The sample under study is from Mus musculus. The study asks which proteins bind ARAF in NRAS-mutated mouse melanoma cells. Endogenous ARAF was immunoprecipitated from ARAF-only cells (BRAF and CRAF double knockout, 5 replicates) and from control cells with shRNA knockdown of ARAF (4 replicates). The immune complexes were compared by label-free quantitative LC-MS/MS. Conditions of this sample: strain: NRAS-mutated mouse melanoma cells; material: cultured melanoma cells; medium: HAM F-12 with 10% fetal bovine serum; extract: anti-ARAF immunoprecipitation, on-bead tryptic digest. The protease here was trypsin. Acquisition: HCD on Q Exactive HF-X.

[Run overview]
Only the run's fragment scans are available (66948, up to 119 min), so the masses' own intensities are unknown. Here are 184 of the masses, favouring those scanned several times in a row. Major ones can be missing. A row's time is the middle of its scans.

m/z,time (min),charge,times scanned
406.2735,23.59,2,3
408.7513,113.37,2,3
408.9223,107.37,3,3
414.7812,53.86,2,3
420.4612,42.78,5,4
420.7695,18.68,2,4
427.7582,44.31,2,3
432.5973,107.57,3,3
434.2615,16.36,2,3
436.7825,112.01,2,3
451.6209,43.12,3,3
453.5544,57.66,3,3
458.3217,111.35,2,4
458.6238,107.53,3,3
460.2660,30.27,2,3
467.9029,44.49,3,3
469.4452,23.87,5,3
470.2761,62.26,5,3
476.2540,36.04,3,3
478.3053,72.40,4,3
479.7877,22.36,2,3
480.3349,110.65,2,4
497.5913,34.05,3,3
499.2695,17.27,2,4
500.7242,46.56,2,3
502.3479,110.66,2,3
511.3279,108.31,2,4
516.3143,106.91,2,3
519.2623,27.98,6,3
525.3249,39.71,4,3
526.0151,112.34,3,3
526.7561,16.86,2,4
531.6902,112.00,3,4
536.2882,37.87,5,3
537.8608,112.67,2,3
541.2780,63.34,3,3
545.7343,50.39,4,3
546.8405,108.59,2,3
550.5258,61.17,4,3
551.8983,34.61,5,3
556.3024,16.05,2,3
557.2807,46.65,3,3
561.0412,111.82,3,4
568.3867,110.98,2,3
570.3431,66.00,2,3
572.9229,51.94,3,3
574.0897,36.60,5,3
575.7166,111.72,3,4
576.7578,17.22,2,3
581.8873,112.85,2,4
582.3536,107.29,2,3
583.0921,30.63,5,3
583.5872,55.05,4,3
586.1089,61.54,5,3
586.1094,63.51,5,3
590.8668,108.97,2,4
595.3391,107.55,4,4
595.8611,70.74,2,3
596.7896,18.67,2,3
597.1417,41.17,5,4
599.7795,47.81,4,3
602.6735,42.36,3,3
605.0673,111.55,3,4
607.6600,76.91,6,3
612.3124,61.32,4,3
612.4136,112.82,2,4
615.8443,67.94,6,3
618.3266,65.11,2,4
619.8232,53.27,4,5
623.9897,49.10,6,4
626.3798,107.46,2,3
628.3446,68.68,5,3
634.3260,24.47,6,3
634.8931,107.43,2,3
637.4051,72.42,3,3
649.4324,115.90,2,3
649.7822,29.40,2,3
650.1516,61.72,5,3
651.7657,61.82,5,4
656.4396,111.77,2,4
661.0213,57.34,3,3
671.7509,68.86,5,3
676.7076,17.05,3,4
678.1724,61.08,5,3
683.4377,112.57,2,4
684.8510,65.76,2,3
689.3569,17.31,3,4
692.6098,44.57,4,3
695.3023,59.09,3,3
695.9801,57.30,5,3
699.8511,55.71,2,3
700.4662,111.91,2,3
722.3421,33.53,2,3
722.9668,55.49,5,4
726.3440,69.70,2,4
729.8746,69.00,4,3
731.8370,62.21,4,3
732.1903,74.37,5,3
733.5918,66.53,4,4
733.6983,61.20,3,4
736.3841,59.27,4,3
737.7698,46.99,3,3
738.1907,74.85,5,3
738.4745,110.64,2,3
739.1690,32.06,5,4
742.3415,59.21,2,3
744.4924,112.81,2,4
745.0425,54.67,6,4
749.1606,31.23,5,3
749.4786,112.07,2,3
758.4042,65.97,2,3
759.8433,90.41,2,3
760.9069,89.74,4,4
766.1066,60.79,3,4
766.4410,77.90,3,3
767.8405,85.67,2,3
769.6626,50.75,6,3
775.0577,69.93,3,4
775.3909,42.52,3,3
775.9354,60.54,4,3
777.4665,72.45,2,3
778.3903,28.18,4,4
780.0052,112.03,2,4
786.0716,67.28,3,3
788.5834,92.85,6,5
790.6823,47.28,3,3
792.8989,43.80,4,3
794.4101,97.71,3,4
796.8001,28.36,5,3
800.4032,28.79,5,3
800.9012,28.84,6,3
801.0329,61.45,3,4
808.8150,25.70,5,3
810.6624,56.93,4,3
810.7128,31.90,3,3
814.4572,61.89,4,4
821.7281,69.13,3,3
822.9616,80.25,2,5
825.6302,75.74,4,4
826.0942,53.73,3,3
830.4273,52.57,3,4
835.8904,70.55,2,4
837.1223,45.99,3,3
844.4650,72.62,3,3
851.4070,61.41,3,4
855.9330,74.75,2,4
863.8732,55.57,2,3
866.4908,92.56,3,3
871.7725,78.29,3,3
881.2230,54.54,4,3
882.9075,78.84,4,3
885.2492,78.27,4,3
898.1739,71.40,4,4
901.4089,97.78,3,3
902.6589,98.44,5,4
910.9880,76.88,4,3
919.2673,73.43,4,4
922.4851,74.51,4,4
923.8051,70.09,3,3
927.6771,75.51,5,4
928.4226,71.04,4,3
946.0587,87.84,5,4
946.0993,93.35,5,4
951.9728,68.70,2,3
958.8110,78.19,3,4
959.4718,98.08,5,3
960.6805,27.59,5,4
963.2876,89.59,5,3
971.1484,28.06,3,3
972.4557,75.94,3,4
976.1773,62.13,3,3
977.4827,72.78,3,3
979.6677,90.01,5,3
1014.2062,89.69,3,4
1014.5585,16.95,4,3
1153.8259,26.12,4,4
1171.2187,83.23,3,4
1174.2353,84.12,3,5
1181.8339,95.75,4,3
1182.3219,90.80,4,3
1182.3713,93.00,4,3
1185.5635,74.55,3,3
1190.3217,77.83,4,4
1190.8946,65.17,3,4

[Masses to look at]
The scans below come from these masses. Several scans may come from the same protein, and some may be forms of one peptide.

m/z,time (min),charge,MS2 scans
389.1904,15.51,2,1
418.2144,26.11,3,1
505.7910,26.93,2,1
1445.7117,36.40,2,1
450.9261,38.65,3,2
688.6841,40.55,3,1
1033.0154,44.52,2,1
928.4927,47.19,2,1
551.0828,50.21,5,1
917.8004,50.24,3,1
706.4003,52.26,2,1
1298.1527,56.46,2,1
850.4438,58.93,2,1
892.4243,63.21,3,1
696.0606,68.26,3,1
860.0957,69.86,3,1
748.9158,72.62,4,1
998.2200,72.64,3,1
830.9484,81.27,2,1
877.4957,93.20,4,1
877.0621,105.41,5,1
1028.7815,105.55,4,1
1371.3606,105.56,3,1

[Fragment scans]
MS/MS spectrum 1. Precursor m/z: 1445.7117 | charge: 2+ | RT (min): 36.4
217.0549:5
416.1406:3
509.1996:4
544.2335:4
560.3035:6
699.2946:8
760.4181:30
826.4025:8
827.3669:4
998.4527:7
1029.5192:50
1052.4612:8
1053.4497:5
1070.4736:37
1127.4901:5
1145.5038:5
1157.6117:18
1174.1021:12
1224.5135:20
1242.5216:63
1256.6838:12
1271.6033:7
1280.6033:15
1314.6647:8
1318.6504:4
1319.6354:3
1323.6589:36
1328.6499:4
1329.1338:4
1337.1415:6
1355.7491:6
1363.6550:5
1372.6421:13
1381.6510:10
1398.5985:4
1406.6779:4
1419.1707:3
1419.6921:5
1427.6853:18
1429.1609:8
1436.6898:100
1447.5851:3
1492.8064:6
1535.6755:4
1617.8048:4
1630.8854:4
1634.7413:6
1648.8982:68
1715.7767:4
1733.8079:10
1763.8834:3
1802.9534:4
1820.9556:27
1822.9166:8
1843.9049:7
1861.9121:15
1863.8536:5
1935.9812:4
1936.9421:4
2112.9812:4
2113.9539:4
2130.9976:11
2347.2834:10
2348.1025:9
Ion assignments: y5 at 560.3035 | y7 at 760.4181 | y10 at 1029.5192 | y11 at 1157.6117 | y12 at 1256.6838 | y13 at 1355.7491 | y14 at 1492.8064 | y16 at 1648.8982 | y18 at 1820.9556 | y19 at 1935.9812 | y23++ at 1174.1021 | y26++ at 1323.6589 | b4 at 416.1406 | b5 at 544.2335 | b8 at 826.4025 | b10 at 1070.4736 | b11 at 1127.4901 | b12 at 1242.5216 | b14 at 1398.5985 | b15 at 1535.6755 | b16 at 1634.7413 | b17 at 1733.8079 | b18 at 1861.9121 | b21 at 2130.9976 | b25++ at 1280.6033 | b26++ at 1337.1415 | b27++ at 1372.6421 | y16-H2O at 1630.8854 | y18-H2O at 1802.9534 | y26-H2O++ at 1314.6647 | b10-H2O at 1052.4612 | b10-NH3 at 1053.4497 | b12-H2O at 1224.5135 | b17-H2O at 1715.7767 | b18-H2O at 1843.9049 | b21-H2O at 2112.9812 | b21-NH3 at 2113.9539 | b25-H2O++ at 1271.6033 | b27-H2O++ at 1363.6550 | precursor-H2O++ at 1436.6898
Putative peptide: EDGNKPGKEDGN[+0.9840]GVHVVKPGDTVNDIAK
Assignment confidence: secure
From: Immunoglobulin G-binding protein A (spa, P38507, Staphylococcus aureus), a common contaminant

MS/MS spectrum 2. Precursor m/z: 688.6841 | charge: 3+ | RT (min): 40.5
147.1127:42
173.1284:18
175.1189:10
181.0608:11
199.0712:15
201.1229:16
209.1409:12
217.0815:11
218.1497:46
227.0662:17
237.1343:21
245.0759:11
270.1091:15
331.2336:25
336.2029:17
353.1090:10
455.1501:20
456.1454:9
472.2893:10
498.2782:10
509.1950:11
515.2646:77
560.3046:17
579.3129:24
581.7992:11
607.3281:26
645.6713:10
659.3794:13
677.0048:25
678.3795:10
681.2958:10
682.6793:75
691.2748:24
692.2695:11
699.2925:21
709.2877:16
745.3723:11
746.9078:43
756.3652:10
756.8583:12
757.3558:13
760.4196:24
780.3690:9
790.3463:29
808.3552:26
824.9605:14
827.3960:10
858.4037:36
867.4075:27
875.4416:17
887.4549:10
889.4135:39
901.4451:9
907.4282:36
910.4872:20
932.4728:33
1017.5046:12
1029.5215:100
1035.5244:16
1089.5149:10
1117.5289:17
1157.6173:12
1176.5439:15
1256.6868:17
Compared with scan 1, this peptide measures about 826.38 Da lighter. Recurring here: scan 1's y5, y7, y10, y11 and y12. Moved by the same mass, divided by the ion's charge: scan 1's b15 to 709.2877 (b7 here), b16 to 808.3552 (b8 here), b17 to 907.4282 (b9 here), b18 to 1035.5244 (b10 here), b25++ to 867.4075 (b17++ here).
Ion assignments: y1 at 147.1127 | y2 at 218.1497 | y3 at 331.2336 | y5 at 560.3046 | y6 at 659.3794 | y7 at 760.4196 | y8 at 875.4416 | y9 at 932.4728 | y10 at 1029.5215 | y10++ at 515.2646 | y11 at 1157.6173 | y11++ at 579.3129 | y12 at 1256.6868 | y13++ at 678.3795 | y14++ at 746.9078 | y16++ at 824.9605 | y18++ at 910.4872 | y18+++ at 607.3281 | y19+++ at 645.6713 | b2 at 245.0759 | b7 at 709.2877 | b8 at 808.3552 | b9 at 907.4282 | b10 at 1035.5244 | b17++ at 867.4075 | y2-NH3 at 201.1229 | b2-H2O at 227.0662 | b5-H2O at 455.1501 | b7-H2O at 691.2748 | b7-NH3 at 692.2695 | b8-H2O at 790.3463 | b9-H2O at 889.4135 | b10-H2O at 1017.5046 | a2 at 217.0815 | a7 at 681.2958 | a8 at 780.3690 | precursor-H2O+++ at 682.6793 | internal VH-CO at 209.1409 | internal VH at 237.1343 | internal PGD at 270.1091 | internal VHV at 336.2029
Putative peptide: EDGNGVHVVKPGDTVNDIAK
Assignment confidence: secure
From: Immunoglobulin G-binding protein A (spa, P38507, Staphylococcus aureus), a common contaminant

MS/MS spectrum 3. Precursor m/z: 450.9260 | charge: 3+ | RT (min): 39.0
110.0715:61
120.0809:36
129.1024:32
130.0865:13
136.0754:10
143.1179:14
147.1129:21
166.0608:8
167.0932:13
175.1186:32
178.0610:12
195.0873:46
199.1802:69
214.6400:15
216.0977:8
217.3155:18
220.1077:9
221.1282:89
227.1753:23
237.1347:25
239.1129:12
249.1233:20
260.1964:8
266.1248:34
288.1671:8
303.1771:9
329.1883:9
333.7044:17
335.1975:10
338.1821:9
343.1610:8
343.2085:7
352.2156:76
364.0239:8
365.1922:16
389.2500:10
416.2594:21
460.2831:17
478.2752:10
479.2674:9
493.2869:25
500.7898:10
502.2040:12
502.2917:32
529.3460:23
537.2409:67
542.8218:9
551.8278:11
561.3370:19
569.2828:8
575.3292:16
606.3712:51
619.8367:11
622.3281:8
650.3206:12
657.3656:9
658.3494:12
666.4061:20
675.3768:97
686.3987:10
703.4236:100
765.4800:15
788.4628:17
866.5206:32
Ion assignments: y1 at 175.1186 | y2 at 303.1771 | y3 at 416.2594 | y4 at 529.3460 | y5 at 666.4061 | y5++ at 333.7044 | y6 at 765.4800 | y7 at 866.5206 | y8++ at 502.2917 | y8+++ at 335.1975 | y9++ at 551.8278 | b2 at 249.1233 | y8-H2O++ at 493.2869 | y9-H2O++ at 542.8218 | a2 at 221.1282 | internal VHT at 338.1821 | imm. H at 110.0715 | imm. F at 120.0809
Putative peptide: TFVHTVHLLQR
Assignment confidence: secure
From: HECT domain E3 ubiquitin protein ligase 4 (Hectd4, E9Q2E4)
Another precursor seems to contribute: GHAVGDIPGVRFK/3 at m/z 451.59, with y1 at 147.1129 | b2 at 195.0873 | b3 at 266.1248 | b4 at 365.1922 | b6 at 537.2409 | y5 at 606.3712 | y6 at 703.4236

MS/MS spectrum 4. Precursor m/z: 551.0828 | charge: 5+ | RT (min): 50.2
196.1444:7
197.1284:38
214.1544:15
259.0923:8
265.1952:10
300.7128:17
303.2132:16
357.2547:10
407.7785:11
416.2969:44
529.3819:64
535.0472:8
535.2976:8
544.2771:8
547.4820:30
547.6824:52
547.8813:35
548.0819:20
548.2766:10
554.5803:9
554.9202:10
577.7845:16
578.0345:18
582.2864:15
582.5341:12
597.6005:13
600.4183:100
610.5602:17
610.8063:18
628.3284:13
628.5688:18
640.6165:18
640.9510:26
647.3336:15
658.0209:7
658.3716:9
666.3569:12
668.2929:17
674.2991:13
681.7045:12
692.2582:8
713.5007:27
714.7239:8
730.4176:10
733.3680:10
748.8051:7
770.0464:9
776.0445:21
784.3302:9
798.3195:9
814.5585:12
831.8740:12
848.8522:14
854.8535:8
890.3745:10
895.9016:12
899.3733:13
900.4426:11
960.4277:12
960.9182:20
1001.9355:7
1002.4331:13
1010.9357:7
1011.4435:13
Ion assignments: y2 at 303.2132 | y3 at 416.2969 | y4 at 529.3819 | y4++ at 265.1952 | y5 at 600.4183 | y5++ at 300.7128 | y6 at 713.5007 | y6++ at 357.2547 | y7++ at 407.7785 | y12++ at 666.3569 | y17+++ at 647.3336 | y20+++ at 776.0445 | b15-NH3++ at 831.8740 | b16-H2O++ at 895.9016 | b17-H2O++ at 960.4277 | b17-NH3++ at 960.9182 | b18-H2O++ at 1010.9357 | b18-NH3++ at 1011.4435 | a2 at 214.1544 | precursor-H2O^5 at 547.4820 | precursor-NH3^5 at 547.6824 | internal EE at 259.0923 | precursor-NH3^5 13C at 547.8813 | precursor-NH3^5 13C2 at 548.0819
Putative peptide: QLALEEQHEREGSGDEETLALLKR
Assignment confidence: probable
From: HECT domain E3 ubiquitin protein ligase 4 (Hectd4, E9Q2E4)

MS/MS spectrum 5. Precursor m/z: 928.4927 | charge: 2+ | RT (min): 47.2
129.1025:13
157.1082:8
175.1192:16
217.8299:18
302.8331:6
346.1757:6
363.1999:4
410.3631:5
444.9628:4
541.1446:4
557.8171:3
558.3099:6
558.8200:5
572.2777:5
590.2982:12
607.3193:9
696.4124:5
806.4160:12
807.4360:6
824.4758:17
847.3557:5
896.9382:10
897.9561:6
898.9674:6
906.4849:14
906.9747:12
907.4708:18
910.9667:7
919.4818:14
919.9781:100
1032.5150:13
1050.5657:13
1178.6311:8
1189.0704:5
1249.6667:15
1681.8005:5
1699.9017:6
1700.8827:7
Ion assignments: y1 at 175.1192 | y3 at 363.1999 | y5 at 607.3193 | y7 at 806.4160 | y9 at 1032.5150 | b6 at 696.4124 | b7 at 824.4758 | b9 at 1050.5657 | b10 at 1178.6311 | b11 at 1249.6667 | y1-H2O at 157.1082 | y3-NH3 at 346.1757 | y5-NH3 at 590.2982 | y10-NH3++ at 572.2777 | precursor-H2O++ at 919.4818 | precursor-NH3++ at 919.9781
Putative peptide: RQGLLQQPEQAPFTSR
Assignment confidence: secure
From: HECT domain E3 ubiquitin protein ligase 4 (Hectd4, E9Q2E4)

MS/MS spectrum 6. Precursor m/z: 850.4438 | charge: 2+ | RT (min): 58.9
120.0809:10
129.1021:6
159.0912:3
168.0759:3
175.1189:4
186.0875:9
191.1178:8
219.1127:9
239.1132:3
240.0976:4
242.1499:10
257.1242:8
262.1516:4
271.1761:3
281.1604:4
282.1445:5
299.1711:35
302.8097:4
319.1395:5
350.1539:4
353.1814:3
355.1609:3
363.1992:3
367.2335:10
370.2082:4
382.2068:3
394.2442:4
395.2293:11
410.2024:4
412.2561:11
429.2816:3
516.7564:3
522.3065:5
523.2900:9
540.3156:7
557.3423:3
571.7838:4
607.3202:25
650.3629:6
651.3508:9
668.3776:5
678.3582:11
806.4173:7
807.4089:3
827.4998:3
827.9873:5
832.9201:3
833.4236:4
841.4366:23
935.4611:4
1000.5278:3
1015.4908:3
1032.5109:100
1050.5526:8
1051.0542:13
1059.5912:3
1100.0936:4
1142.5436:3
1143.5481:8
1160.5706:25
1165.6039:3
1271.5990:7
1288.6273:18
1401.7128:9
Against scan 5, this peptide measures about 156.10 Da lighter. Recurring here: that scan's y1, y3, y5, y7 and y9. Moved by the same mass: that scan's b6 to 540.3156 (b5 here), b7 to 668.3776 (b6 here).
Ion assignments: y1 at 175.1189 | y2 at 262.1516 | y3 at 363.1992 | y5 at 607.3202 | y6 at 678.3582 | y7 at 806.4173 | y8 at 935.4611 | y9 at 1032.5109 | y9++ at 516.7564 | y10 at 1160.5706 | y11 at 1288.6273 | y12 at 1401.7128 | b2 at 186.0875 | b3 at 299.1711 | b4 at 412.2561 | b5 at 540.3156 | b6 at 668.3776 | y9-NH3 at 1015.4908 | y10-NH3 at 1143.5481 | y10-H2O++ at 571.7838 | y11-NH3 at 1271.5990 | b2-H2O at 168.0759 | b3-H2O at 281.1604 | b3-NH3 at 282.1445 | b4-H2O at 394.2442 | b4-NH3 at 395.2293 | b5-H2O at 522.3065 | b5-NH3 at 523.2900 | b6-H2O at 650.3629 | b6-NH3 at 651.3508 | a3 at 271.1761 | precursor-H2O++ at 841.4366 | internal LQ at 242.1499 | internal QQ at 257.1242 | internal QPE at 355.1609 | internal LQQ at 370.2082 | imm. F at 120.0809
Putative peptide: QGLLQQPEQAPFTSR
Assignment confidence: secure
From: HECT domain E3 ubiquitin protein ligase 4 (Hectd4, E9Q2E4)

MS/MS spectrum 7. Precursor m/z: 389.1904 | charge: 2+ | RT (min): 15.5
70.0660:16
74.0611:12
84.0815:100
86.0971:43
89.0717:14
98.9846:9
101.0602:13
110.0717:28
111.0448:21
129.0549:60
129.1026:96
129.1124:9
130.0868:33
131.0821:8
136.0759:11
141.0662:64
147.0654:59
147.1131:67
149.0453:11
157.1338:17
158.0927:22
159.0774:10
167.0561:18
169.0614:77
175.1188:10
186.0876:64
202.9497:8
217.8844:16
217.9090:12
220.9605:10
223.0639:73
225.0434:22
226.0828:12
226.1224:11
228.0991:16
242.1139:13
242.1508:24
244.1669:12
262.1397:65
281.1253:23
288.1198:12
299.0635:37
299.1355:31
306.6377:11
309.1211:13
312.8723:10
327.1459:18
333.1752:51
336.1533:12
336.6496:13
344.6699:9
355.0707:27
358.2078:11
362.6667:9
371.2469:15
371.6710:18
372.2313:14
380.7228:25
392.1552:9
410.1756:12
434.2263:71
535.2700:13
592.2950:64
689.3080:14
Ion assignments: y1 at 147.1131 | y2 at 262.1397 | y3 at 333.1752 | y4 at 434.2263 | y5 at 535.2700 | y6 at 592.2950 | b2 at 186.0876 | y1-H2O at 129.1026 | y1-NH3 at 130.0868 | y7-NH3 at 689.3080 | y7-H2O++ at 344.6699 | b2-NH3 at 169.0614 | b3-NH3 at 226.0828 | a2 at 158.0927 | internal TAD at 288.1198 | imm. T at 74.0611 | imm. K-NH3 at 84.0815
Putative peptide: ANGTTADK
Assignment confidence: secure
From: Immunoglobulin G-binding protein A (spa, P38507, Staphylococcus aureus), a common contaminant

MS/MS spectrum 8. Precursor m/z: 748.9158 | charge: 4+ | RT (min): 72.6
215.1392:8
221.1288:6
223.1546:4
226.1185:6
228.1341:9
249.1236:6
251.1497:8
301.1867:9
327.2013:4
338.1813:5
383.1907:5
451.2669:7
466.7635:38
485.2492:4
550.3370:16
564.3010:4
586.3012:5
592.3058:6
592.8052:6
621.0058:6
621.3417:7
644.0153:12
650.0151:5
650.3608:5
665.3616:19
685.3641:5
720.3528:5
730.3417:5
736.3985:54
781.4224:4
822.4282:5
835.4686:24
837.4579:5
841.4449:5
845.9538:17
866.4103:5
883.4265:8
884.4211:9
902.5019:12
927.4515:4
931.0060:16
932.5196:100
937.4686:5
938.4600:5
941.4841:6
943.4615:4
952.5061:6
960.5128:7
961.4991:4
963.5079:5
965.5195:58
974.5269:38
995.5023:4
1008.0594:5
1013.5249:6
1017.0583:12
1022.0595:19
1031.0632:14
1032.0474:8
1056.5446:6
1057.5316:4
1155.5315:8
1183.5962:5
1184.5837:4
Ion assignments: y2 at 338.1813 | y3 at 451.2669 | y4 at 550.3370 | y5 at 665.3616 | y6 at 736.3985 | y7 at 835.4686 | y8 at 932.5196 | y8++ at 466.7635 | b2 at 249.1236 | b4 at 485.2492 | b5 at 586.3012 | b6 at 685.3641 | b7 at 822.4282 | b13++ at 781.4224 | b14++ at 845.9538 | b14+++ at 564.3010 | b15++ at 902.5019 | b16++ at 931.0060 | b16+++ at 621.0058 | b17++ at 974.5269 | b17+++ at 650.0151 | b18++ at 1031.0632 | b17-H2O++ at 965.5195 | b18-H2O++ at 1022.0595 | a2 at 221.1288 | internal HL-CO at 223.1546 | internal HL at 251.1497 | internal PVAD at 383.1907 | b16+++ 13C at 621.3417
Putative peptide: TFVHTVHLLQRQTELGSLPVADVLYR
Assignment confidence: secure
From: HECT domain E3 ubiquitin protein ligase 4 (Hectd4, E9Q2E4)

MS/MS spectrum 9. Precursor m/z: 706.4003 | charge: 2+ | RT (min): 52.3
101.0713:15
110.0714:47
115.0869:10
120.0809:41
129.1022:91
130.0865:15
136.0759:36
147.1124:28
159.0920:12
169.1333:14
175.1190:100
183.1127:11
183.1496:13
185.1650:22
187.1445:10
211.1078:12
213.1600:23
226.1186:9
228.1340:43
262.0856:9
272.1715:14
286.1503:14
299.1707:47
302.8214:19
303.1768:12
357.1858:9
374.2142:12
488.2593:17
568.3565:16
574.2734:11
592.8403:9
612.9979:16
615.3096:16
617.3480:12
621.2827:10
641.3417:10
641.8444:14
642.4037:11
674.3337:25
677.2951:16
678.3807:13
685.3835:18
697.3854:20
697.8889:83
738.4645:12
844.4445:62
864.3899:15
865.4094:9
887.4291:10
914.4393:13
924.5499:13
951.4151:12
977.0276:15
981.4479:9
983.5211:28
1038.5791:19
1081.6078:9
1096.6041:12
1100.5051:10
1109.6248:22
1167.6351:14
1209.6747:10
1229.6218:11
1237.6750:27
Ion assignments: y1 at 175.1190 | y2 at 303.1768 | y3 at 374.2142 | y4 at 488.2593 | y5 at 674.3337 | y7 at 844.4445 | y10++ at 592.8403 | b2 at 228.1340 | b3 at 299.1707 | b5 at 568.3565 | b7 at 738.4645 | b8 at 924.5499 | b9 at 1038.5791 | b10 at 1109.6248 | b11 at 1237.6750 | y2-NH3 at 286.1503 | y3-NH3 at 357.1858 | y8-NH3 at 983.5211 | y9-NH3 at 1096.6041 | y10-NH3 at 1167.6351 | y11-NH3++ at 641.3417 | b2-NH3 at 211.1078 | precursor-H2O++ at 697.3854 | precursor-NH3++ at 697.8889 | imm. Q at 101.0713 | imm. W at 159.0920 | y11-NH3++ 13C at 641.8444
Putative peptide: LNALRGLWNAQR
Assignment confidence: secure
From: HECT domain E3 ubiquitin protein ligase 4 (Hectd4, E9Q2E4)

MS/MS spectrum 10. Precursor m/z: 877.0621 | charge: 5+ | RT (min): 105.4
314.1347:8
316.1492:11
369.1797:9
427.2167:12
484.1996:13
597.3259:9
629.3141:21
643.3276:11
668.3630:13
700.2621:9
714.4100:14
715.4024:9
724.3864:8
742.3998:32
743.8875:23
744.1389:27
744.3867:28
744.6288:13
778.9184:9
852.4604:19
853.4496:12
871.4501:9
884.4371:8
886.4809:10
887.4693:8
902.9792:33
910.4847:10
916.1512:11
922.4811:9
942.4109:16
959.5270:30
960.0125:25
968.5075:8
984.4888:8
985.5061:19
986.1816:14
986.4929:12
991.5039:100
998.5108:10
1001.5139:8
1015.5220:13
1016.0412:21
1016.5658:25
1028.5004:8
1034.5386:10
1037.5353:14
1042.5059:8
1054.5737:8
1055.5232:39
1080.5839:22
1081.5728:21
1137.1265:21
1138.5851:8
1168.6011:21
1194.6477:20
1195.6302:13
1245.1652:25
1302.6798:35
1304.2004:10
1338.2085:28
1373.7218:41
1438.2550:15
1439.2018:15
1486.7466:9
Ion assignments: y12++ at 714.4100 | y13++ at 778.9184 | y14++ at 852.4604 | y15++ at 902.9792 | y16++ at 959.5270 | y18++ at 1080.5839 | y19++ at 1137.1265 | y20++ at 1194.6477 | y21++ at 1245.1652 | y22++ at 1302.6798 | y23++ at 1338.2085 | y24++ at 1373.7218 | y24+++ at 916.1512 | y25++ at 1438.2550 | y26++ at 1486.7466 | y26+++ at 991.5039 | b3 at 316.1492 | b6 at 629.3141 | b7 at 742.3998 | b10 at 1055.5232 | b11 at 1168.6011 | b7-H2O at 724.3864 | b10-H2O at 1037.5353 | internal PSE at 314.1347 | internal APEA at 369.1797 | internal ELPS at 427.2167 | internal PSEILG at 597.3259
Putative peptide: VTDLAELPSEILGAPEAADTDLEILTFETKNPTELAERLR
Assignment confidence: probable
From: HECT domain E3 ubiquitin protein ligase 4 (Hectd4, E9Q2E4)

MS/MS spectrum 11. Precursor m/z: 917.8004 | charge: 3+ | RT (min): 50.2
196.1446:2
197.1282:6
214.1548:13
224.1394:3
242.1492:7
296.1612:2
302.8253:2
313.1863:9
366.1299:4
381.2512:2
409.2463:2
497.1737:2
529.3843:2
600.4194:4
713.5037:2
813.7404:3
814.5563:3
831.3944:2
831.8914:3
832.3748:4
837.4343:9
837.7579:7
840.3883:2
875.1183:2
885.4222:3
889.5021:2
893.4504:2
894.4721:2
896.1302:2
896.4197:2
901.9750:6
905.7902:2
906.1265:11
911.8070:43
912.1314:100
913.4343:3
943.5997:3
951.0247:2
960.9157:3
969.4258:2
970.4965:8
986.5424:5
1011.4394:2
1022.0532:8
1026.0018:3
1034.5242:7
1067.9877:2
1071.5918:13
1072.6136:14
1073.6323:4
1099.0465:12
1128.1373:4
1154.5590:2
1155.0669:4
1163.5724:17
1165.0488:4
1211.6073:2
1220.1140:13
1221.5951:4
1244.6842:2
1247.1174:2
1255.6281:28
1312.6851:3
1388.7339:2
The same neutral mass as scan 4, in a different charge state and at about the same time. Shared peaks include scan 4's y4, y5 and y6.
Ion assignments: y4 at 529.3843 | y5 at 600.4194 | y6 at 713.5037 | y7 at 814.5563 | y8 at 943.5997 | y11 at 1244.6842 | y13 at 1388.7339 | y15++ at 837.4343 | y16++ at 901.9750 | y17++ at 970.4965 | y18++ at 1034.5242 | y19++ at 1099.0465 | y20++ at 1163.5724 | y21++ at 1220.1140 | y21+++ at 813.7404 | y22++ at 1255.6281 | y23+++ at 875.1183 | b2 at 242.1492 | b3 at 313.1863 | b15++ at 840.3883 | b17++ at 969.4258 | y16-NH3++ at 893.4504 | y18-NH3++ at 1026.0018 | y20-H2O++ at 1154.5590 | y20-NH3++ at 1155.0669 | y21-NH3++ at 1211.6073 | y22-NH3++ at 1247.1174 | b2-H2O at 224.1394 | b3-NH3 at 296.1612 | b4-NH3 at 409.2463 | b15-H2O++ at 831.3944 | b17-NH3++ at 960.9157 | b18-NH3++ at 1011.4394 | b19-NH3++ at 1067.9877 | a2 at 214.1548 | precursor-H2O+++ at 911.8070 | precursor-NH3+++ at 912.1314 | b15-H2O++ 13C at 831.8914
Putative peptide: QLALEEQHEREGSGDEETLALLKR
Assignment confidence: secure
From: HECT domain E3 ubiquitin protein ligase 4 (Hectd4, E9Q2E4)

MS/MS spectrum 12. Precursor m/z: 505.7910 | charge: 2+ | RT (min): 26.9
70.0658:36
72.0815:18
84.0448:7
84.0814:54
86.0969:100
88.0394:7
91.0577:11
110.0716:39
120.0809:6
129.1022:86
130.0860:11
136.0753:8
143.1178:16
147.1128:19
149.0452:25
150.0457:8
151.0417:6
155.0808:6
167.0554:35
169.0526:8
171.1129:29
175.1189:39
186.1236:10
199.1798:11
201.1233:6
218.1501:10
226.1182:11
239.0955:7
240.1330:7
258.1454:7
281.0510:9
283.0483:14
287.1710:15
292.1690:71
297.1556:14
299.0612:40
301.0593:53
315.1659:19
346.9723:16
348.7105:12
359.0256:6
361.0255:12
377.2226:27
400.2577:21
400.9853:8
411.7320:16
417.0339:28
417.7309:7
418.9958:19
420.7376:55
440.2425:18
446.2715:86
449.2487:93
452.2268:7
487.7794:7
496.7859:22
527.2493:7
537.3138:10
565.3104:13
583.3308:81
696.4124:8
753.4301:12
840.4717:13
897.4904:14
Ion assignments: y1 at 175.1189 | y4 at 446.2715 | y5 at 583.3308 | y5++ at 292.1690 | y6 at 696.4124 | y6++ at 348.7105 | y7 at 753.4301 | y7++ at 377.2226 | y8 at 840.4717 | y8++ at 420.7376 | y9 at 897.4904 | y9++ at 449.2487 | b2 at 171.1129 | b3 at 258.1454 | b4 at 315.1659 | b6 at 565.3104 | y8-H2O++ at 411.7320 | y9-H2O++ at 440.2425 | b3-H2O at 240.1330 | b4-H2O at 297.1556 | a2 at 143.1178 | a4 at 287.1710 | a6 at 537.3138 | precursor-H2O++ at 496.7859 | imm. L/I at 86.0969 | imm. H at 110.0716
Putative peptide: LGSGLHGTLR
Assignment confidence: secure
From: HECT domain E3 ubiquitin protein ligase 4 (Hectd4, E9Q2E4)

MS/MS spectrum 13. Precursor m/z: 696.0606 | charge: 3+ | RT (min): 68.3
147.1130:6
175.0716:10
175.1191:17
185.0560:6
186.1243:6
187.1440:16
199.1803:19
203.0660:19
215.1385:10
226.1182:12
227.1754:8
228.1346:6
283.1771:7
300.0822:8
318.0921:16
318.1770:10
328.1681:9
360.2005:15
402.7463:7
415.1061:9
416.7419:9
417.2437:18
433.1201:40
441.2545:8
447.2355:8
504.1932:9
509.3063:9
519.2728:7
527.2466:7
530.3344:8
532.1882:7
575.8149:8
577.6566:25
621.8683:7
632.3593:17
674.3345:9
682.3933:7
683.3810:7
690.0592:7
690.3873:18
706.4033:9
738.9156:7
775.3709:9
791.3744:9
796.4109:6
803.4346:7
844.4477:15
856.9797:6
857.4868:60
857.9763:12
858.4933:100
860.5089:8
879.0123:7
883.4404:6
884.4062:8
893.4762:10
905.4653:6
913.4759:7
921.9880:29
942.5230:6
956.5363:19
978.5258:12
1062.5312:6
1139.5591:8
Compared with scan 9, this peptide measures about 674.37 Da heavier. Recurring here: that scan's y1, y5 and y7.
Ion assignments: y1 at 175.1191 | y5 at 674.3345 | y7 at 844.4477 | y12++ at 706.4033 | y14+++ at 577.6566 | b2 at 227.1754 | b4 at 519.2728 | b10++ at 621.8683 | b14++ at 856.9797 | b16++ at 956.5363 | y15-NH3++ at 921.9880 | y16-NH3++ at 978.5258 | a2 at 199.1803 | precursor-H2O+++ at 690.0592 | precursor-NH3+++ at 690.3873
Putative peptide: LLEYRLNALRGLWNAQR
Assignment confidence: probable
From: HECT domain E3 ubiquitin protein ligase 4 (Hectd4, E9Q2E4)
Another precursor seems to contribute: DSDDVPMVLVGNK/2 at m/z 694.84, with y1 at 147.1130 | b2 at 203.0660 | b3 at 318.0921 | y3 at 318.1770 | y4 at 417.2437 | b4 at 433.1201 | b5 at 532.1882 | y8 at 857.4868

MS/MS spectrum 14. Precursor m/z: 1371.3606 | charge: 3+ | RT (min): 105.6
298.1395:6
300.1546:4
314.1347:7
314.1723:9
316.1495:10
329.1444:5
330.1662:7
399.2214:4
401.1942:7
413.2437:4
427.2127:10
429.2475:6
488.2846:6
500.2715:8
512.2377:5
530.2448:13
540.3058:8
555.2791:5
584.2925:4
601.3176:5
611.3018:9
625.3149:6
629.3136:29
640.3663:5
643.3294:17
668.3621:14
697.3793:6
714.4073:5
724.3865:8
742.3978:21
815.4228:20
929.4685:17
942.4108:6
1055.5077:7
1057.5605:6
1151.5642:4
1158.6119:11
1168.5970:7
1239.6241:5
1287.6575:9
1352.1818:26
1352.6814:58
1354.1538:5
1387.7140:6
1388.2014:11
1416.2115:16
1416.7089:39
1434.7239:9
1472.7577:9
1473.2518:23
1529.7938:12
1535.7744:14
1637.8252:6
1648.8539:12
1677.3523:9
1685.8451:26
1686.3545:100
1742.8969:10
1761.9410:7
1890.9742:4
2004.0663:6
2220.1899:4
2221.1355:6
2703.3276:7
Relative to scan 10, the neutral mass is about 269.21 Da lighter. The peaks in common include scan 10's b3, b6, b7, b10 and b11.
Ion assignments: y4 at 488.2846 | y7 at 815.4228 | y8 at 929.4685 | y9 at 1057.5605 | y10 at 1158.6119 | y11 at 1287.6575 | y12 at 1434.7239 | y13 at 1535.7744 | y14 at 1648.8539 | y15 at 1761.9410 | y16 at 1890.9742 | y17 at 2004.0663 | y24 at 2703.3276 | y24++ at 1352.1818 | y25++ at 1387.7140 | y26++ at 1416.2115 | y27++ at 1472.7577 | y31++ at 1685.8451 | b3 at 316.1495 | b5 at 500.2715 | b6 at 629.3136 | b7 at 742.3978 | b10 at 1055.5077 | b11 at 1168.5970 | y12-H2O at 1416.7089 | y31-NH3++ at 1677.3523 | b3-H2O at 298.1395 | b6-H2O at 611.3018 | b7-H2O at 724.3865 | a6 at 601.3176 | a7 at 714.4073 | internal DLA at 300.1546 | internal PSE at 314.1347 | internal LAE at 314.1723 | internal TDL at 330.1662 | internal PSEIL at 540.3058 | y24++ 13C at 1352.6814 | y27++ 13C at 1473.2518 | y31++ 13C at 1686.3545
Putative peptide: VTDLAELPSEILGAPEAADTDLEILTFETKNPTELAER
Assignment confidence: secure
From: HECT domain E3 ubiquitin protein ligase 4 (Hectd4, E9Q2E4)

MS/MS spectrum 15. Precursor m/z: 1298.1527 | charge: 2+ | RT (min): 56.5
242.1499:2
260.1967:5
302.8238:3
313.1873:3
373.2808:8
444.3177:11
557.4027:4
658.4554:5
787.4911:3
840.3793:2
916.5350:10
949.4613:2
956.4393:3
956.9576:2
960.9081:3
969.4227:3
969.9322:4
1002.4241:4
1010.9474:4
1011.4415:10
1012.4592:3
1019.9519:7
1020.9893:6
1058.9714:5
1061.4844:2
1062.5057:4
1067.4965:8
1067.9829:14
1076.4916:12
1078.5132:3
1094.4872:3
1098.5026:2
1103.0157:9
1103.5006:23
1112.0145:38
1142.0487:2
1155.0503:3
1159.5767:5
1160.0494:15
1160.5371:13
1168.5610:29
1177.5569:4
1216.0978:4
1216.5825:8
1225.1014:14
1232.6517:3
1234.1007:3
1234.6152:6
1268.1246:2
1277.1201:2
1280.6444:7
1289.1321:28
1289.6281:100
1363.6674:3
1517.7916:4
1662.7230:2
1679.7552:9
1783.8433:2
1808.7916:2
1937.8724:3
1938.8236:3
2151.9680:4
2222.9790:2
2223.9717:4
Relative to scan 11, the neutral mass is about 156.09 Da lighter. The peaks in common include that scan's b2, b3, b15++ and b17++. Shifted by that mass, divided by the ion's charge: scan 11's y6 to 557.4027 (y5 here), y7 to 658.4554 (y6 here), y13 to 1232.6517 (y12 here), y19++ to 1020.9893 (y18++ here), y21++ to 1142.0487 (y20++ here).
Ion assignments: y2 at 260.1967 | y3 at 373.2808 | y4 at 444.3177 | y5 at 557.4027 | y6 at 658.4554 | y7 at 787.4911 | y8 at 916.5350 | y12 at 1232.6517 | y14 at 1517.7916 | y18++ at 1020.9893 | y20++ at 1142.0487 | y21++ at 1177.5569 | y22++ at 1234.1007 | b2 at 242.1499 | b3 at 313.1873 | b8 at 949.4613 | b9 at 1078.5132 | b10 at 1234.6152 | b11 at 1363.6674 | b15 at 1679.7552 | b15++ at 840.3793 | b16 at 1808.7916 | b17 at 1937.8724 | b17++ at 969.4227 | b18++ at 1019.9519 | b19 at 2151.9680 | b19++ at 1076.4916 | b20 at 2222.9790 | b20++ at 1112.0145 | b21++ at 1168.5610 | b22++ at 1225.1014 | b9-NH3 at 1061.4844 | b15-NH3 at 1662.7230 | b17-NH3++ at 960.9081 | b18-H2O++ at 1010.9474 | b18-NH3++ at 1011.4415 | b19-H2O++ at 1067.4965 | b19-NH3++ at 1067.9829 | b20-H2O++ at 1103.0157 | b20-NH3++ at 1103.5006 | b21-NH3++ at 1160.0494 | b22-H2O++ at 1216.0978 | b22-NH3++ at 1216.5825 | precursor-H2O++ at 1289.1321 | precursor-NH3++ at 1289.6281 | b17++ 13C at 969.9322 | b20 13C at 2223.9717
Putative peptide: QLALEEQHEREGSGDEETLALLK
Assignment confidence: secure
From: HECT domain E3 ubiquitin protein ligase 4 (Hectd4, E9Q2E4)

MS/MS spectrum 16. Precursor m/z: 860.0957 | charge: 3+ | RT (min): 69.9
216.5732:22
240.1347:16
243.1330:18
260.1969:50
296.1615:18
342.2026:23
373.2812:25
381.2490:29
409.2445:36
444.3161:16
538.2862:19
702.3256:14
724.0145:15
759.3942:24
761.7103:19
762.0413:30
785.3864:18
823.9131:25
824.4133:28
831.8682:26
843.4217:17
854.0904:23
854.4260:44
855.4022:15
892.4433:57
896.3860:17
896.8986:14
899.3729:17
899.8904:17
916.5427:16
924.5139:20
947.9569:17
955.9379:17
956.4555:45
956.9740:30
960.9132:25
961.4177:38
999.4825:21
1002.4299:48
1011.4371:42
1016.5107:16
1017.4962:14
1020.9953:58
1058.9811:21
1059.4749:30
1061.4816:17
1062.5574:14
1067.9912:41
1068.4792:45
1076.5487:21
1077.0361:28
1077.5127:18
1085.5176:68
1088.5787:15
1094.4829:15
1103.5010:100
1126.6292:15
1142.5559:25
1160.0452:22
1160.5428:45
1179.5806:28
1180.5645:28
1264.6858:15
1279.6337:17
Relative to scan 15, the neutral mass is about 17.03 Da lighter. The peaks in common include that scan's y2, y3, y4, y8 and y18++. Moved by the same mass, divided by the ion's charge: that scan's b3 to 296.1615, b9 to 1061.4816, b15++ to 831.8682, b17++ to 960.9132, b18++ to 1011.4371.
Ion assignments: y2 at 260.1969 | y3 at 373.2812 | y4 at 444.3161 | y8 at 916.5427 | y10 at 1088.5787 | y14++ at 759.3942 | y15++ at 823.9131 | y16++ at 892.4433 | y17++ at 956.4555 | y18++ at 1020.9953 | y19++ at 1085.5176 | y20+++ at 761.7103 | y21+++ at 785.3864 | b3 at 296.1615 | b4 at 409.2445 | b5 at 538.2862 | b9 at 1061.4816 | b12++ at 702.3256 | b15++ at 831.8682 | b16++ at 896.3860 | b17++ at 960.9132 | b18++ at 1011.4371 | b19++ at 1067.9912 | b20++ at 1103.5010 | b21++ at 1160.0452 | y17-NH3++ at 947.9569 | b18-H2O++ at 1002.4299 | b19-H2O++ at 1058.9811 | b19-NH3++ at 1059.4749 | b20-H2O++ at 1094.4829 | a4 at 381.2490 | precursor-H2O+++ at 854.0904 | precursor-NH3+++ at 854.4260 | internal LE at 243.1330 | y20+++ 13C at 762.0413 | y15++ 13C at 824.4133 | b17++ 13C at 961.4177 | b21++ 13C at 1160.5428
Putative peptide: [-17.0265]-QLALEEQHEREGSGDEETLALLK
Assignment confidence: secure
From: HECT domain E3 ubiquitin protein ligase 4 (Hectd4, E9Q2E4)

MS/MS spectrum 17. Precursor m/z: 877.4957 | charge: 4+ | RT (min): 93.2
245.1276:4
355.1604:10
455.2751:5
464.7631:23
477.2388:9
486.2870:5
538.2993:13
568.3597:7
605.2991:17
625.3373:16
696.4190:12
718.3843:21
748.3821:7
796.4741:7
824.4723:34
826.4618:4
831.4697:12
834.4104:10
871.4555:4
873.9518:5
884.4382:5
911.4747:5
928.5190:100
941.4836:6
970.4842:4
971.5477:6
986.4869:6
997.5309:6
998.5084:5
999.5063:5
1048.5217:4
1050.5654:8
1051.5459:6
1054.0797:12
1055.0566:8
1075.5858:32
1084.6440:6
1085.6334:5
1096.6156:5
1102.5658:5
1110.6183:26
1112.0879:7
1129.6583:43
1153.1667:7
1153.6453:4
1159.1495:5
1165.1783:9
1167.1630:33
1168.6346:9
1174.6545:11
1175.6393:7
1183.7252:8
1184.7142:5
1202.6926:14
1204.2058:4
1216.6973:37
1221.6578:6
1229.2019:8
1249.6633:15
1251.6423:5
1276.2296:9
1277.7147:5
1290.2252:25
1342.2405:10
Relative to scan 5, this peptide measures about 1650.98 Da heavier. The peaks in common include scan 5's b6, b7, b9 and b11.
Ion assignments: y4 at 477.2388 | y5 at 605.2991 | y6 at 718.3843 | y7 at 831.4697 | y8 at 928.5190 | y8++ at 464.7631 | y9 at 1075.5858 | y9++ at 538.2993 | y10 at 1174.6545 | y20++ at 1129.6583 | y21++ at 1165.1783 | y22++ at 1229.2019 | y24++ at 1342.2405 | b4 at 455.2751 | b5 at 568.3597 | b6 at 696.4190 | b7 at 824.4723 | b9 at 1050.5654 | b11 at 1249.6633 | b11++ at 625.3373 | b18++ at 997.5309 | b19++ at 1054.0797 | b20++ at 1110.6183 | b21++ at 1167.1630 | b22++ at 1216.6973 | b23++ at 1290.2252 | y2-NH3 at 245.1276 | a7 at 796.4741 | internal QPE at 355.1604
Putative peptide: RQGLLQQPEQAPFTSRVGLLLVFPLIQSQSR
Assignment confidence: secure
From: HECT domain E3 ubiquitin protein ligase 4 (Hectd4, E9Q2E4)

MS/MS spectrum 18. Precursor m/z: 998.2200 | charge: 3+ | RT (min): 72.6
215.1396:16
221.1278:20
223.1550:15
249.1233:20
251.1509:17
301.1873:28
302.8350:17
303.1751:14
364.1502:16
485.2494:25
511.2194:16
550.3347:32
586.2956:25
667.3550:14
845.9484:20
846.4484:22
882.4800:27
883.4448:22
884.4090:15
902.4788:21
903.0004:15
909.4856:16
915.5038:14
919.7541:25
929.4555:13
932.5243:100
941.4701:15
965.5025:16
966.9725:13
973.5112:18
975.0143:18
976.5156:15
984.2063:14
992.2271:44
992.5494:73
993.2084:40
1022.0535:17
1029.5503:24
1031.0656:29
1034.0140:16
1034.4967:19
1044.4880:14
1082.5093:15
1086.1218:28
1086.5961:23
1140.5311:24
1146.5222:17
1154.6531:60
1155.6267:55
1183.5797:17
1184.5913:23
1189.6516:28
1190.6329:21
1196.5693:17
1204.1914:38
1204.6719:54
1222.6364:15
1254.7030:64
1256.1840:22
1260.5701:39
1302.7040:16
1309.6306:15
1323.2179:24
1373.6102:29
The same neutral mass as scan 8, at another charge and at about the same time. The peaks in common include scan 8's b2, b4, b5, b14++, b18++, y4 and y8.
Ion assignments: y4 at 550.3347 | y8 at 932.5243 | y11 at 1189.6516 | y18++ at 1029.5503 | y19++ at 1086.1218 | y20++ at 1154.6531 | y21++ at 1204.1914 | y22++ at 1254.7030 | y23++ at 1323.2179 | b2 at 249.1233 | b4 at 485.2494 | b5 at 586.2956 | b14++ at 845.9484 | b15++ at 902.4788 | b18++ at 1031.0656 | y8-NH3 at 915.5038 | b6-H2O at 667.3550 | b17-H2O++ at 965.5025 | b18-H2O++ at 1022.0535 | b21-H2O++ at 1155.6267 | a2 at 221.1278 | precursor-H2O+++ at 992.2271 | precursor-NH3+++ at 992.5494 | internal HL-CO at 223.1550 | internal HL at 251.1509 | b14++ 13C at 846.4484
Putative peptide: TFVHTVHLLQRQTELGSLPVADVLYR
Assignment confidence: probable
From: HECT domain E3 ubiquitin protein ligase 4 (Hectd4, E9Q2E4)

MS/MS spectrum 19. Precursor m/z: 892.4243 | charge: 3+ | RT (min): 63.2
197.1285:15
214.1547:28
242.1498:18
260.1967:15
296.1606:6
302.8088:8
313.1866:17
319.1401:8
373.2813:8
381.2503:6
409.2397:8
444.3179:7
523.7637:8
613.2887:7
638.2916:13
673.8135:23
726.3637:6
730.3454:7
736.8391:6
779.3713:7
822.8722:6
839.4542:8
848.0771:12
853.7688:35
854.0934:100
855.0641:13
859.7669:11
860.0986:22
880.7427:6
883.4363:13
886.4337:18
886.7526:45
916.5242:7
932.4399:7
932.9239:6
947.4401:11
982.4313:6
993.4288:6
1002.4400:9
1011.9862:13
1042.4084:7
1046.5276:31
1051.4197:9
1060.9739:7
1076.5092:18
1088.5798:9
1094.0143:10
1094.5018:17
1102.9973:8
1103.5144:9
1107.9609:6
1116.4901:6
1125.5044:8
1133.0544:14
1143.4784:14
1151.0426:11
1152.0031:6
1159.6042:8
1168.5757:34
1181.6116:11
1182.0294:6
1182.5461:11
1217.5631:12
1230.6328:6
Against scan 15, this peptide measures about 79.96 Da heavier. The peaks in common include that scan's b2, b3, y2, y3, y4 and y8. Moved by the same mass, divided by the ion's charge: that scan's b19++ to 1116.4901, b20++ to 1152.0031, y18++ to 1060.9739, y20++ to 1182.0294, y21++ to 1217.5631.
Ion assignments: y2 at 260.1967 | y3 at 373.2813 | y4 at 444.3179 | y8 at 916.5242 | y10 at 1088.5798 | y16++ at 932.4399 | y18++ at 1060.9739 | y19++ at 1125.5044 | y20++ at 1182.0294 | y21++ at 1217.5631 | b2 at 242.1498 | b3 at 313.1866 | b19++ at 1116.4901 | b20++ at 1152.0031 | y16-H3PO4++ at 883.4363 | y18-H3PO4++ at 1011.9862 | y19-H3PO4++ at 1076.5092 | y20-H3PO4++ at 1133.0544 | y21-H3PO4++ at 1168.5757 | b3-NH3 at 296.1606 | b4-NH3 at 409.2397 | b11-NH3++ at 673.8135 | b18-NH3++ at 1051.4197 | b19-NH3++ at 1107.9609 | b20-H3PO4++ at 1102.9973 | b20-NH3++ at 1143.4784 | a2 at 214.1547 | precursor-H3PO4+++ at 859.7669 | precursor-H2O+++ at 886.4337 | precursor-NH3+++ at 886.7526 | precursor-H3PO4+++ 13C at 860.0986
Putative peptide: QLALEEQHEREGS[+79.9663]GDEETLALLK
Assignment confidence: probable
From: HECT domain E3 ubiquitin protein ligase 4 (Hectd4, E9Q2E4)

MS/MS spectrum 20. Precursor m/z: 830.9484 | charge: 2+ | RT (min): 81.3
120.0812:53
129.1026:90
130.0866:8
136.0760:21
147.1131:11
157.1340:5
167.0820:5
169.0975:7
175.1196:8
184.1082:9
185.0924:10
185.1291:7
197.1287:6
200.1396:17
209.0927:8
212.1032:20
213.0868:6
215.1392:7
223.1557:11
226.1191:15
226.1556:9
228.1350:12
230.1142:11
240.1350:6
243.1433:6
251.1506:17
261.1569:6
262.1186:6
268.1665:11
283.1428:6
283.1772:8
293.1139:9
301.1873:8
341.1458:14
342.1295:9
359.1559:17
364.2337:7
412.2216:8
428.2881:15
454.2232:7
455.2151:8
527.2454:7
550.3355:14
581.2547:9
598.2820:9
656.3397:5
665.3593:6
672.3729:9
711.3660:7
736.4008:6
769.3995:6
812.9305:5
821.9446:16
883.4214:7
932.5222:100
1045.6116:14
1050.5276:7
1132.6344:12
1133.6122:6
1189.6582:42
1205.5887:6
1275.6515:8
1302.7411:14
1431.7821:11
Compared with scan 8, this peptide measures about 1331.75 Da lighter. Shared peaks include scan 8's y4, y5, y6 and y8.
Ion assignments: y1 at 175.1196 | y4 at 550.3355 | y5 at 665.3593 | y6 at 736.4008 | y8 at 932.5222 | y9 at 1045.6116 | y10 at 1132.6344 | y11 at 1189.6582 | y12 at 1302.7411 | y13 at 1431.7821 | b2 at 230.1142 | b3 at 359.1559 | b2-H2O at 212.1032 | b2-NH3 at 213.0868 | b3-H2O at 341.1458 | b3-NH3 at 342.1295 | b4-NH3 at 455.2151 | b6-H2O at 598.2820 | b7-H2O at 711.3660 | precursor-H2O++ at 821.9446 | internal PV at 197.1287 | internal PVA at 268.1665 | imm. Y at 136.0760
Putative peptide: QTELGSLPVADVLYR
Assignment confidence: secure
From: HECT domain E3 ubiquitin protein ligase 4 (Hectd4, E9Q2E4)

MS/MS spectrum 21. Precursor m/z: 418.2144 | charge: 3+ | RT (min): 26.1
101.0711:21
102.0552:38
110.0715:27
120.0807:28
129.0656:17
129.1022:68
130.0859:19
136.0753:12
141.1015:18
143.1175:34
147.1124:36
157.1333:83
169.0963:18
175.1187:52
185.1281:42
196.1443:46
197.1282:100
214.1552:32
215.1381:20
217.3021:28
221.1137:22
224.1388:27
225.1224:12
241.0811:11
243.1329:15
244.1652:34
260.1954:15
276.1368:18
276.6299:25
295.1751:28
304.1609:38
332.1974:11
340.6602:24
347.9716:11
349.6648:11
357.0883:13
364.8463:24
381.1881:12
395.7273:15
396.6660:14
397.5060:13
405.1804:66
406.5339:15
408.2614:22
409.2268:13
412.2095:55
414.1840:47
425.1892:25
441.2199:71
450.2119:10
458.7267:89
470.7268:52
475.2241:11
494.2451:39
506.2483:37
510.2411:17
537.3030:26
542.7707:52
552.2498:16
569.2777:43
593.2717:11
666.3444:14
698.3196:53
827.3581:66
Compared with scan 11, this peptide measures about 1498.76 Da lighter. Moved by the same mass, divided by the ion's charge: scan 11's y17++ to 221.1137 (y3++ here), y19++ to 349.6648 (y5++ here), y20++ to 414.1840 (y6++ here), y21++ to 470.7268 (y7++ here), y22++ to 506.2483 (y8++ here).
Ion assignments: y1 at 175.1187 | y2 at 304.1609 | y3 at 441.2199 | y3++ at 221.1137 | y4 at 569.2777 | y5 at 698.3196 | y5++ at 349.6648 | y6 at 827.3581 | y6++ at 414.1840 | y7++ at 470.7268 | y8++ at 506.2483 | y4-NH3 at 552.2498 | y4-H2O++ at 276.1368 | y4-NH3++ at 276.6299 | y5-H2O++ at 340.6602 | y6-H2O++ at 405.1804 | b2-H2O at 224.1388 | b2-NH3 at 225.1224 | b3-H2O at 295.1751 | b4-H2O at 408.2614 | b5-H2O at 537.3030 | b6-H2O at 666.3444 | a1 at 101.0711 | a2 at 214.1552 | precursor-H2O+++ at 412.2095 | internal LA-CO at 157.1333 | internal LA at 185.1281 | internal LE-CO at 215.1381 | internal LE at 243.1329 | imm. E at 102.0552 | imm. H at 110.0715
Putative peptide: QLALEEQHER
Assignment confidence: secure
From: HECT domain E3 ubiquitin protein ligase 4 (Hectd4, E9Q2E4)

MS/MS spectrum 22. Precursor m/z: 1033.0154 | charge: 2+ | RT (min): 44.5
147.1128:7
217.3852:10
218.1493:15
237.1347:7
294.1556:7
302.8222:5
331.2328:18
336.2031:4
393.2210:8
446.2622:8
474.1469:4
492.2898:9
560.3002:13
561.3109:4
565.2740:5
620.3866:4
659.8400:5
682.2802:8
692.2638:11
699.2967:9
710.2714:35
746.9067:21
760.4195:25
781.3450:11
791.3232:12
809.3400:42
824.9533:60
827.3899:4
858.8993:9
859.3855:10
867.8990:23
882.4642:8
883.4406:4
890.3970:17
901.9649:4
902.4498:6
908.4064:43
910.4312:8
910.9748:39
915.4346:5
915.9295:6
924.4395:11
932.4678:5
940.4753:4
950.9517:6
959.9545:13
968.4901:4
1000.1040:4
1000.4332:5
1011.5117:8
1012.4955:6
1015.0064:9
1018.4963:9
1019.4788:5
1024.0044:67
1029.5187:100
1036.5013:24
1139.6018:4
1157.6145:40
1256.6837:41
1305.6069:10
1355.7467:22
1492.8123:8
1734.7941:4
Compared with scan 2, the neutral mass is about 0.99 Da heavier. Recurring here: scan 2's y5, y7, y9, y10, y11, y12, y14++ and y16++. Moved by the same mass, divided by the ion's charge: scan 2's b7 to 710.2714, b8 to 809.3400, b9 to 908.4064, b10 to 1036.5013, b17++ to 867.8990.
Ion assignments: y1 at 147.1128 | y2 at 218.1493 | y3 at 331.2328 | y4 at 446.2622 | y5 at 560.3002 | y7 at 760.4195 | y9 at 932.4678 | y10 at 1029.5187 | y11 at 1157.6145 | y12 at 1256.6837 | y13 at 1355.7467 | y14 at 1492.8123 | y14++ at 746.9067 | y16++ at 824.9533 | y17++ at 882.4642 | y18++ at 910.9748 | y19++ at 968.4901 | b5 at 474.1469 | b7 at 710.2714 | b8 at 809.3400 | b9 at 908.4064 | b10 at 1036.5013 | b13 at 1305.6069 | b17 at 1734.7941 | b17++ at 867.8990 | b18++ at 924.4395 | b19++ at 959.9545 | y9-NH3 at 915.4346 | y10-H2O at 1011.5117 | y10-NH3 at 1012.4955 | y11-H2O at 1139.6018 | y18-H2O++ at 901.9649 | b7-H2O at 692.2638 | b8-H2O at 791.3232 | b9-H2O at 890.3970 | b10-H2O at 1018.4963 | b10-NH3 at 1019.4788 | b17-H2O++ at 858.8993 | b17-NH3++ at 859.3855 | b18-NH3++ at 915.9295 | b19-H2O++ at 950.9517 | a7 at 682.2802 | a8 at 781.3450 | precursor-H2O++ at 1024.0044 | internal VH at 237.1347 | internal GVH at 294.1556 | internal VHV at 336.2031 | internal GVHV at 393.2210
Putative peptide: EDGN[+0.9840]GVHVVKPGDTVNDIAK
Assignment confidence: secure
From: Immunoglobulin G-binding protein A (spa, P38507, Staphylococcus aureus), a common contaminant

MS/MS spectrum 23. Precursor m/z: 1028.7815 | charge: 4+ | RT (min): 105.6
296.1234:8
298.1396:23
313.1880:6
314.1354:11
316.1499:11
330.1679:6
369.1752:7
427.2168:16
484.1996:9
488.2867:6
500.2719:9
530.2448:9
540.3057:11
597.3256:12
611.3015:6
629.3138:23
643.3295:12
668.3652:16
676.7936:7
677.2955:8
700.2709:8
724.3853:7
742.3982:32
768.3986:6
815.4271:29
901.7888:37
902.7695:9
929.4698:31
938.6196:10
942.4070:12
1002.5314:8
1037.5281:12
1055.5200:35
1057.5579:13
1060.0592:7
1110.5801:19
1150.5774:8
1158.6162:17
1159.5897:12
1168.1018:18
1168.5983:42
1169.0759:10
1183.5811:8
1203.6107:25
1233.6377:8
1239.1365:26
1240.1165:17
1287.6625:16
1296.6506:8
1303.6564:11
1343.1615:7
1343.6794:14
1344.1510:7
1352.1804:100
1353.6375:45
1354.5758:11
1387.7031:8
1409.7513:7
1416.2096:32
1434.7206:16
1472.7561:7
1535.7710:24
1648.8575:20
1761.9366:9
Same neutral mass as scan 14, at another charge and at about the same time. The peaks in common include that scan's y12, y13, y14, y15, y24++, y25++, y26++ and y27++.
Ion assignments: y4 at 488.2867 | y7 at 815.4271 | y8 at 929.4698 | y9 at 1057.5579 | y10 at 1158.6162 | y11 at 1287.6625 | y12 at 1434.7206 | y13 at 1535.7710 | y13++ at 768.3986 | y14 at 1648.8575 | y15 at 1761.9366 | y17++ at 1002.5314 | y18++ at 1060.0592 | y19++ at 1110.5801 | y20++ at 1168.1018 | y21++ at 1203.6107 | y22++ at 1239.1365 | y23++ at 1303.6564 | y24++ at 1352.1804 | y24+++ at 901.7888 | y25++ at 1387.7031 | y26++ at 1416.2096 | y27++ at 1472.7561 | b3 at 316.1499 | b5 at 500.2719 | b6 at 629.3138 | b7 at 742.3982 | b10 at 1055.5200 | b11 at 1168.5983 | b14 at 1409.7513 | y20-NH3++ at 1159.5897 | y24-H2O++ at 1343.1615 | y24-NH3++ at 1343.6794 | b3-H2O at 298.1396 | b6-H2O at 611.3015 | b7-H2O at 724.3853 | b10-H2O at 1037.5281 | b11-H2O at 1150.5774 | internal PSE-H2O at 296.1234 | internal PSE at 314.1354 | internal TDL at 330.1679 | internal APEA at 369.1752 | internal ELPS at 427.2168 | internal PSEIL at 540.3057 | internal PSEILG at 597.3256
Putative peptide: VTDLAELPSEILGAPEAADTDLEILTFETKNPTELAER
Assignment confidence: probable
From: HECT domain E3 ubiquitin protein ligase 4 (Hectd4, E9Q2E4)

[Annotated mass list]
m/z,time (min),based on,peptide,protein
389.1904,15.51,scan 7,ANGTTADK,"spa of Staphylococcus aureus, a contaminant"
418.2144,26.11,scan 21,QLALEEQHER,Hectd4
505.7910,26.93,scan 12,LGSGLHGTLR,Hectd4
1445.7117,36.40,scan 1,EDGNKPGKEDGN[+0.9840]GVHVVKPGDTVNDIAK,"spa of Staphylococcus aureus, a contaminant"
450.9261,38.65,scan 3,TFVHTVHLLQR,Hectd4
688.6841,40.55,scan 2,EDGNGVHVVKPGDTVNDIAK,"spa of Staphylococcus aureus, a contaminant"
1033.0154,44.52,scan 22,EDGN[+0.9840]GVHVVKPGDTVNDIAK,"spa of Staphylococcus aureus, a contaminant"
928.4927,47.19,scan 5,RQGLLQQPEQAPFTSR,Hectd4
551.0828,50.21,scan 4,QLALEEQHEREGSGDEETLALLKR,Hectd4
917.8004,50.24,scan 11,QLALEEQHEREGSGDEETLALLKR,Hectd4
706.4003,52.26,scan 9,LNALRGLWNAQR,Hectd4
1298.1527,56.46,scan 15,QLALEEQHEREGSGDEETLALLK,Hectd4
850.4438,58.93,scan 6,QGLLQQPEQAPFTSR,Hectd4
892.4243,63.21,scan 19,QLALEEQHEREGS[+79.9663]GDEETLALLK,Hectd4
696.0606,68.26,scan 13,LLEYRLNALRGLWNAQR,Hectd4
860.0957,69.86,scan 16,[-17.0265]-QLALEEQHEREGSGDEETLALLK,Hectd4
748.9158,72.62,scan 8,TFVHTVHLLQRQTELGSLPVADVLYR,Hectd4
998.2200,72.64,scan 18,TFVHTVHLLQRQTELGSLPVADVLYR,Hectd4
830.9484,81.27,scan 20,QTELGSLPVADVLYR,Hectd4
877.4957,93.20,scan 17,RQGLLQQPEQAPFTSRVGLLLVFPLIQSQSR,Hectd4
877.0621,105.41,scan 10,VTDLAELPSEILGAPEAADTDLEILTFETKNPTELAERLR,Hectd4
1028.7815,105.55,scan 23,VTDLAELPSEILGAPEAADTDLEILTFETKNPTELAER,Hectd4
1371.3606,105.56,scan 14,VTDLAELPSEILGAPEAADTDLEILTFETKNPTELAER,Hectd4

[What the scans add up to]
- Scans 1, 2, 7 and 22: 3 peptides of Immunoglobulin G-binding protein A (spa, P38507, Staphylococcus aureus), a common contaminant. These scans cover residues 401-436 of its 508 residues.
- Scans 3, 4, 5, 6, 8, 9, 10, 11, 12, 13, 14, 15, 16, 17, 18, 19, 20, 21 and 23: 14 peptides of HECT domain E3 ubiquitin protein ligase 4 (Hectd4, E9Q2E4). These scans cover residues 40-79, 92-162, 240-265 and 336-345 of its 4418 residues.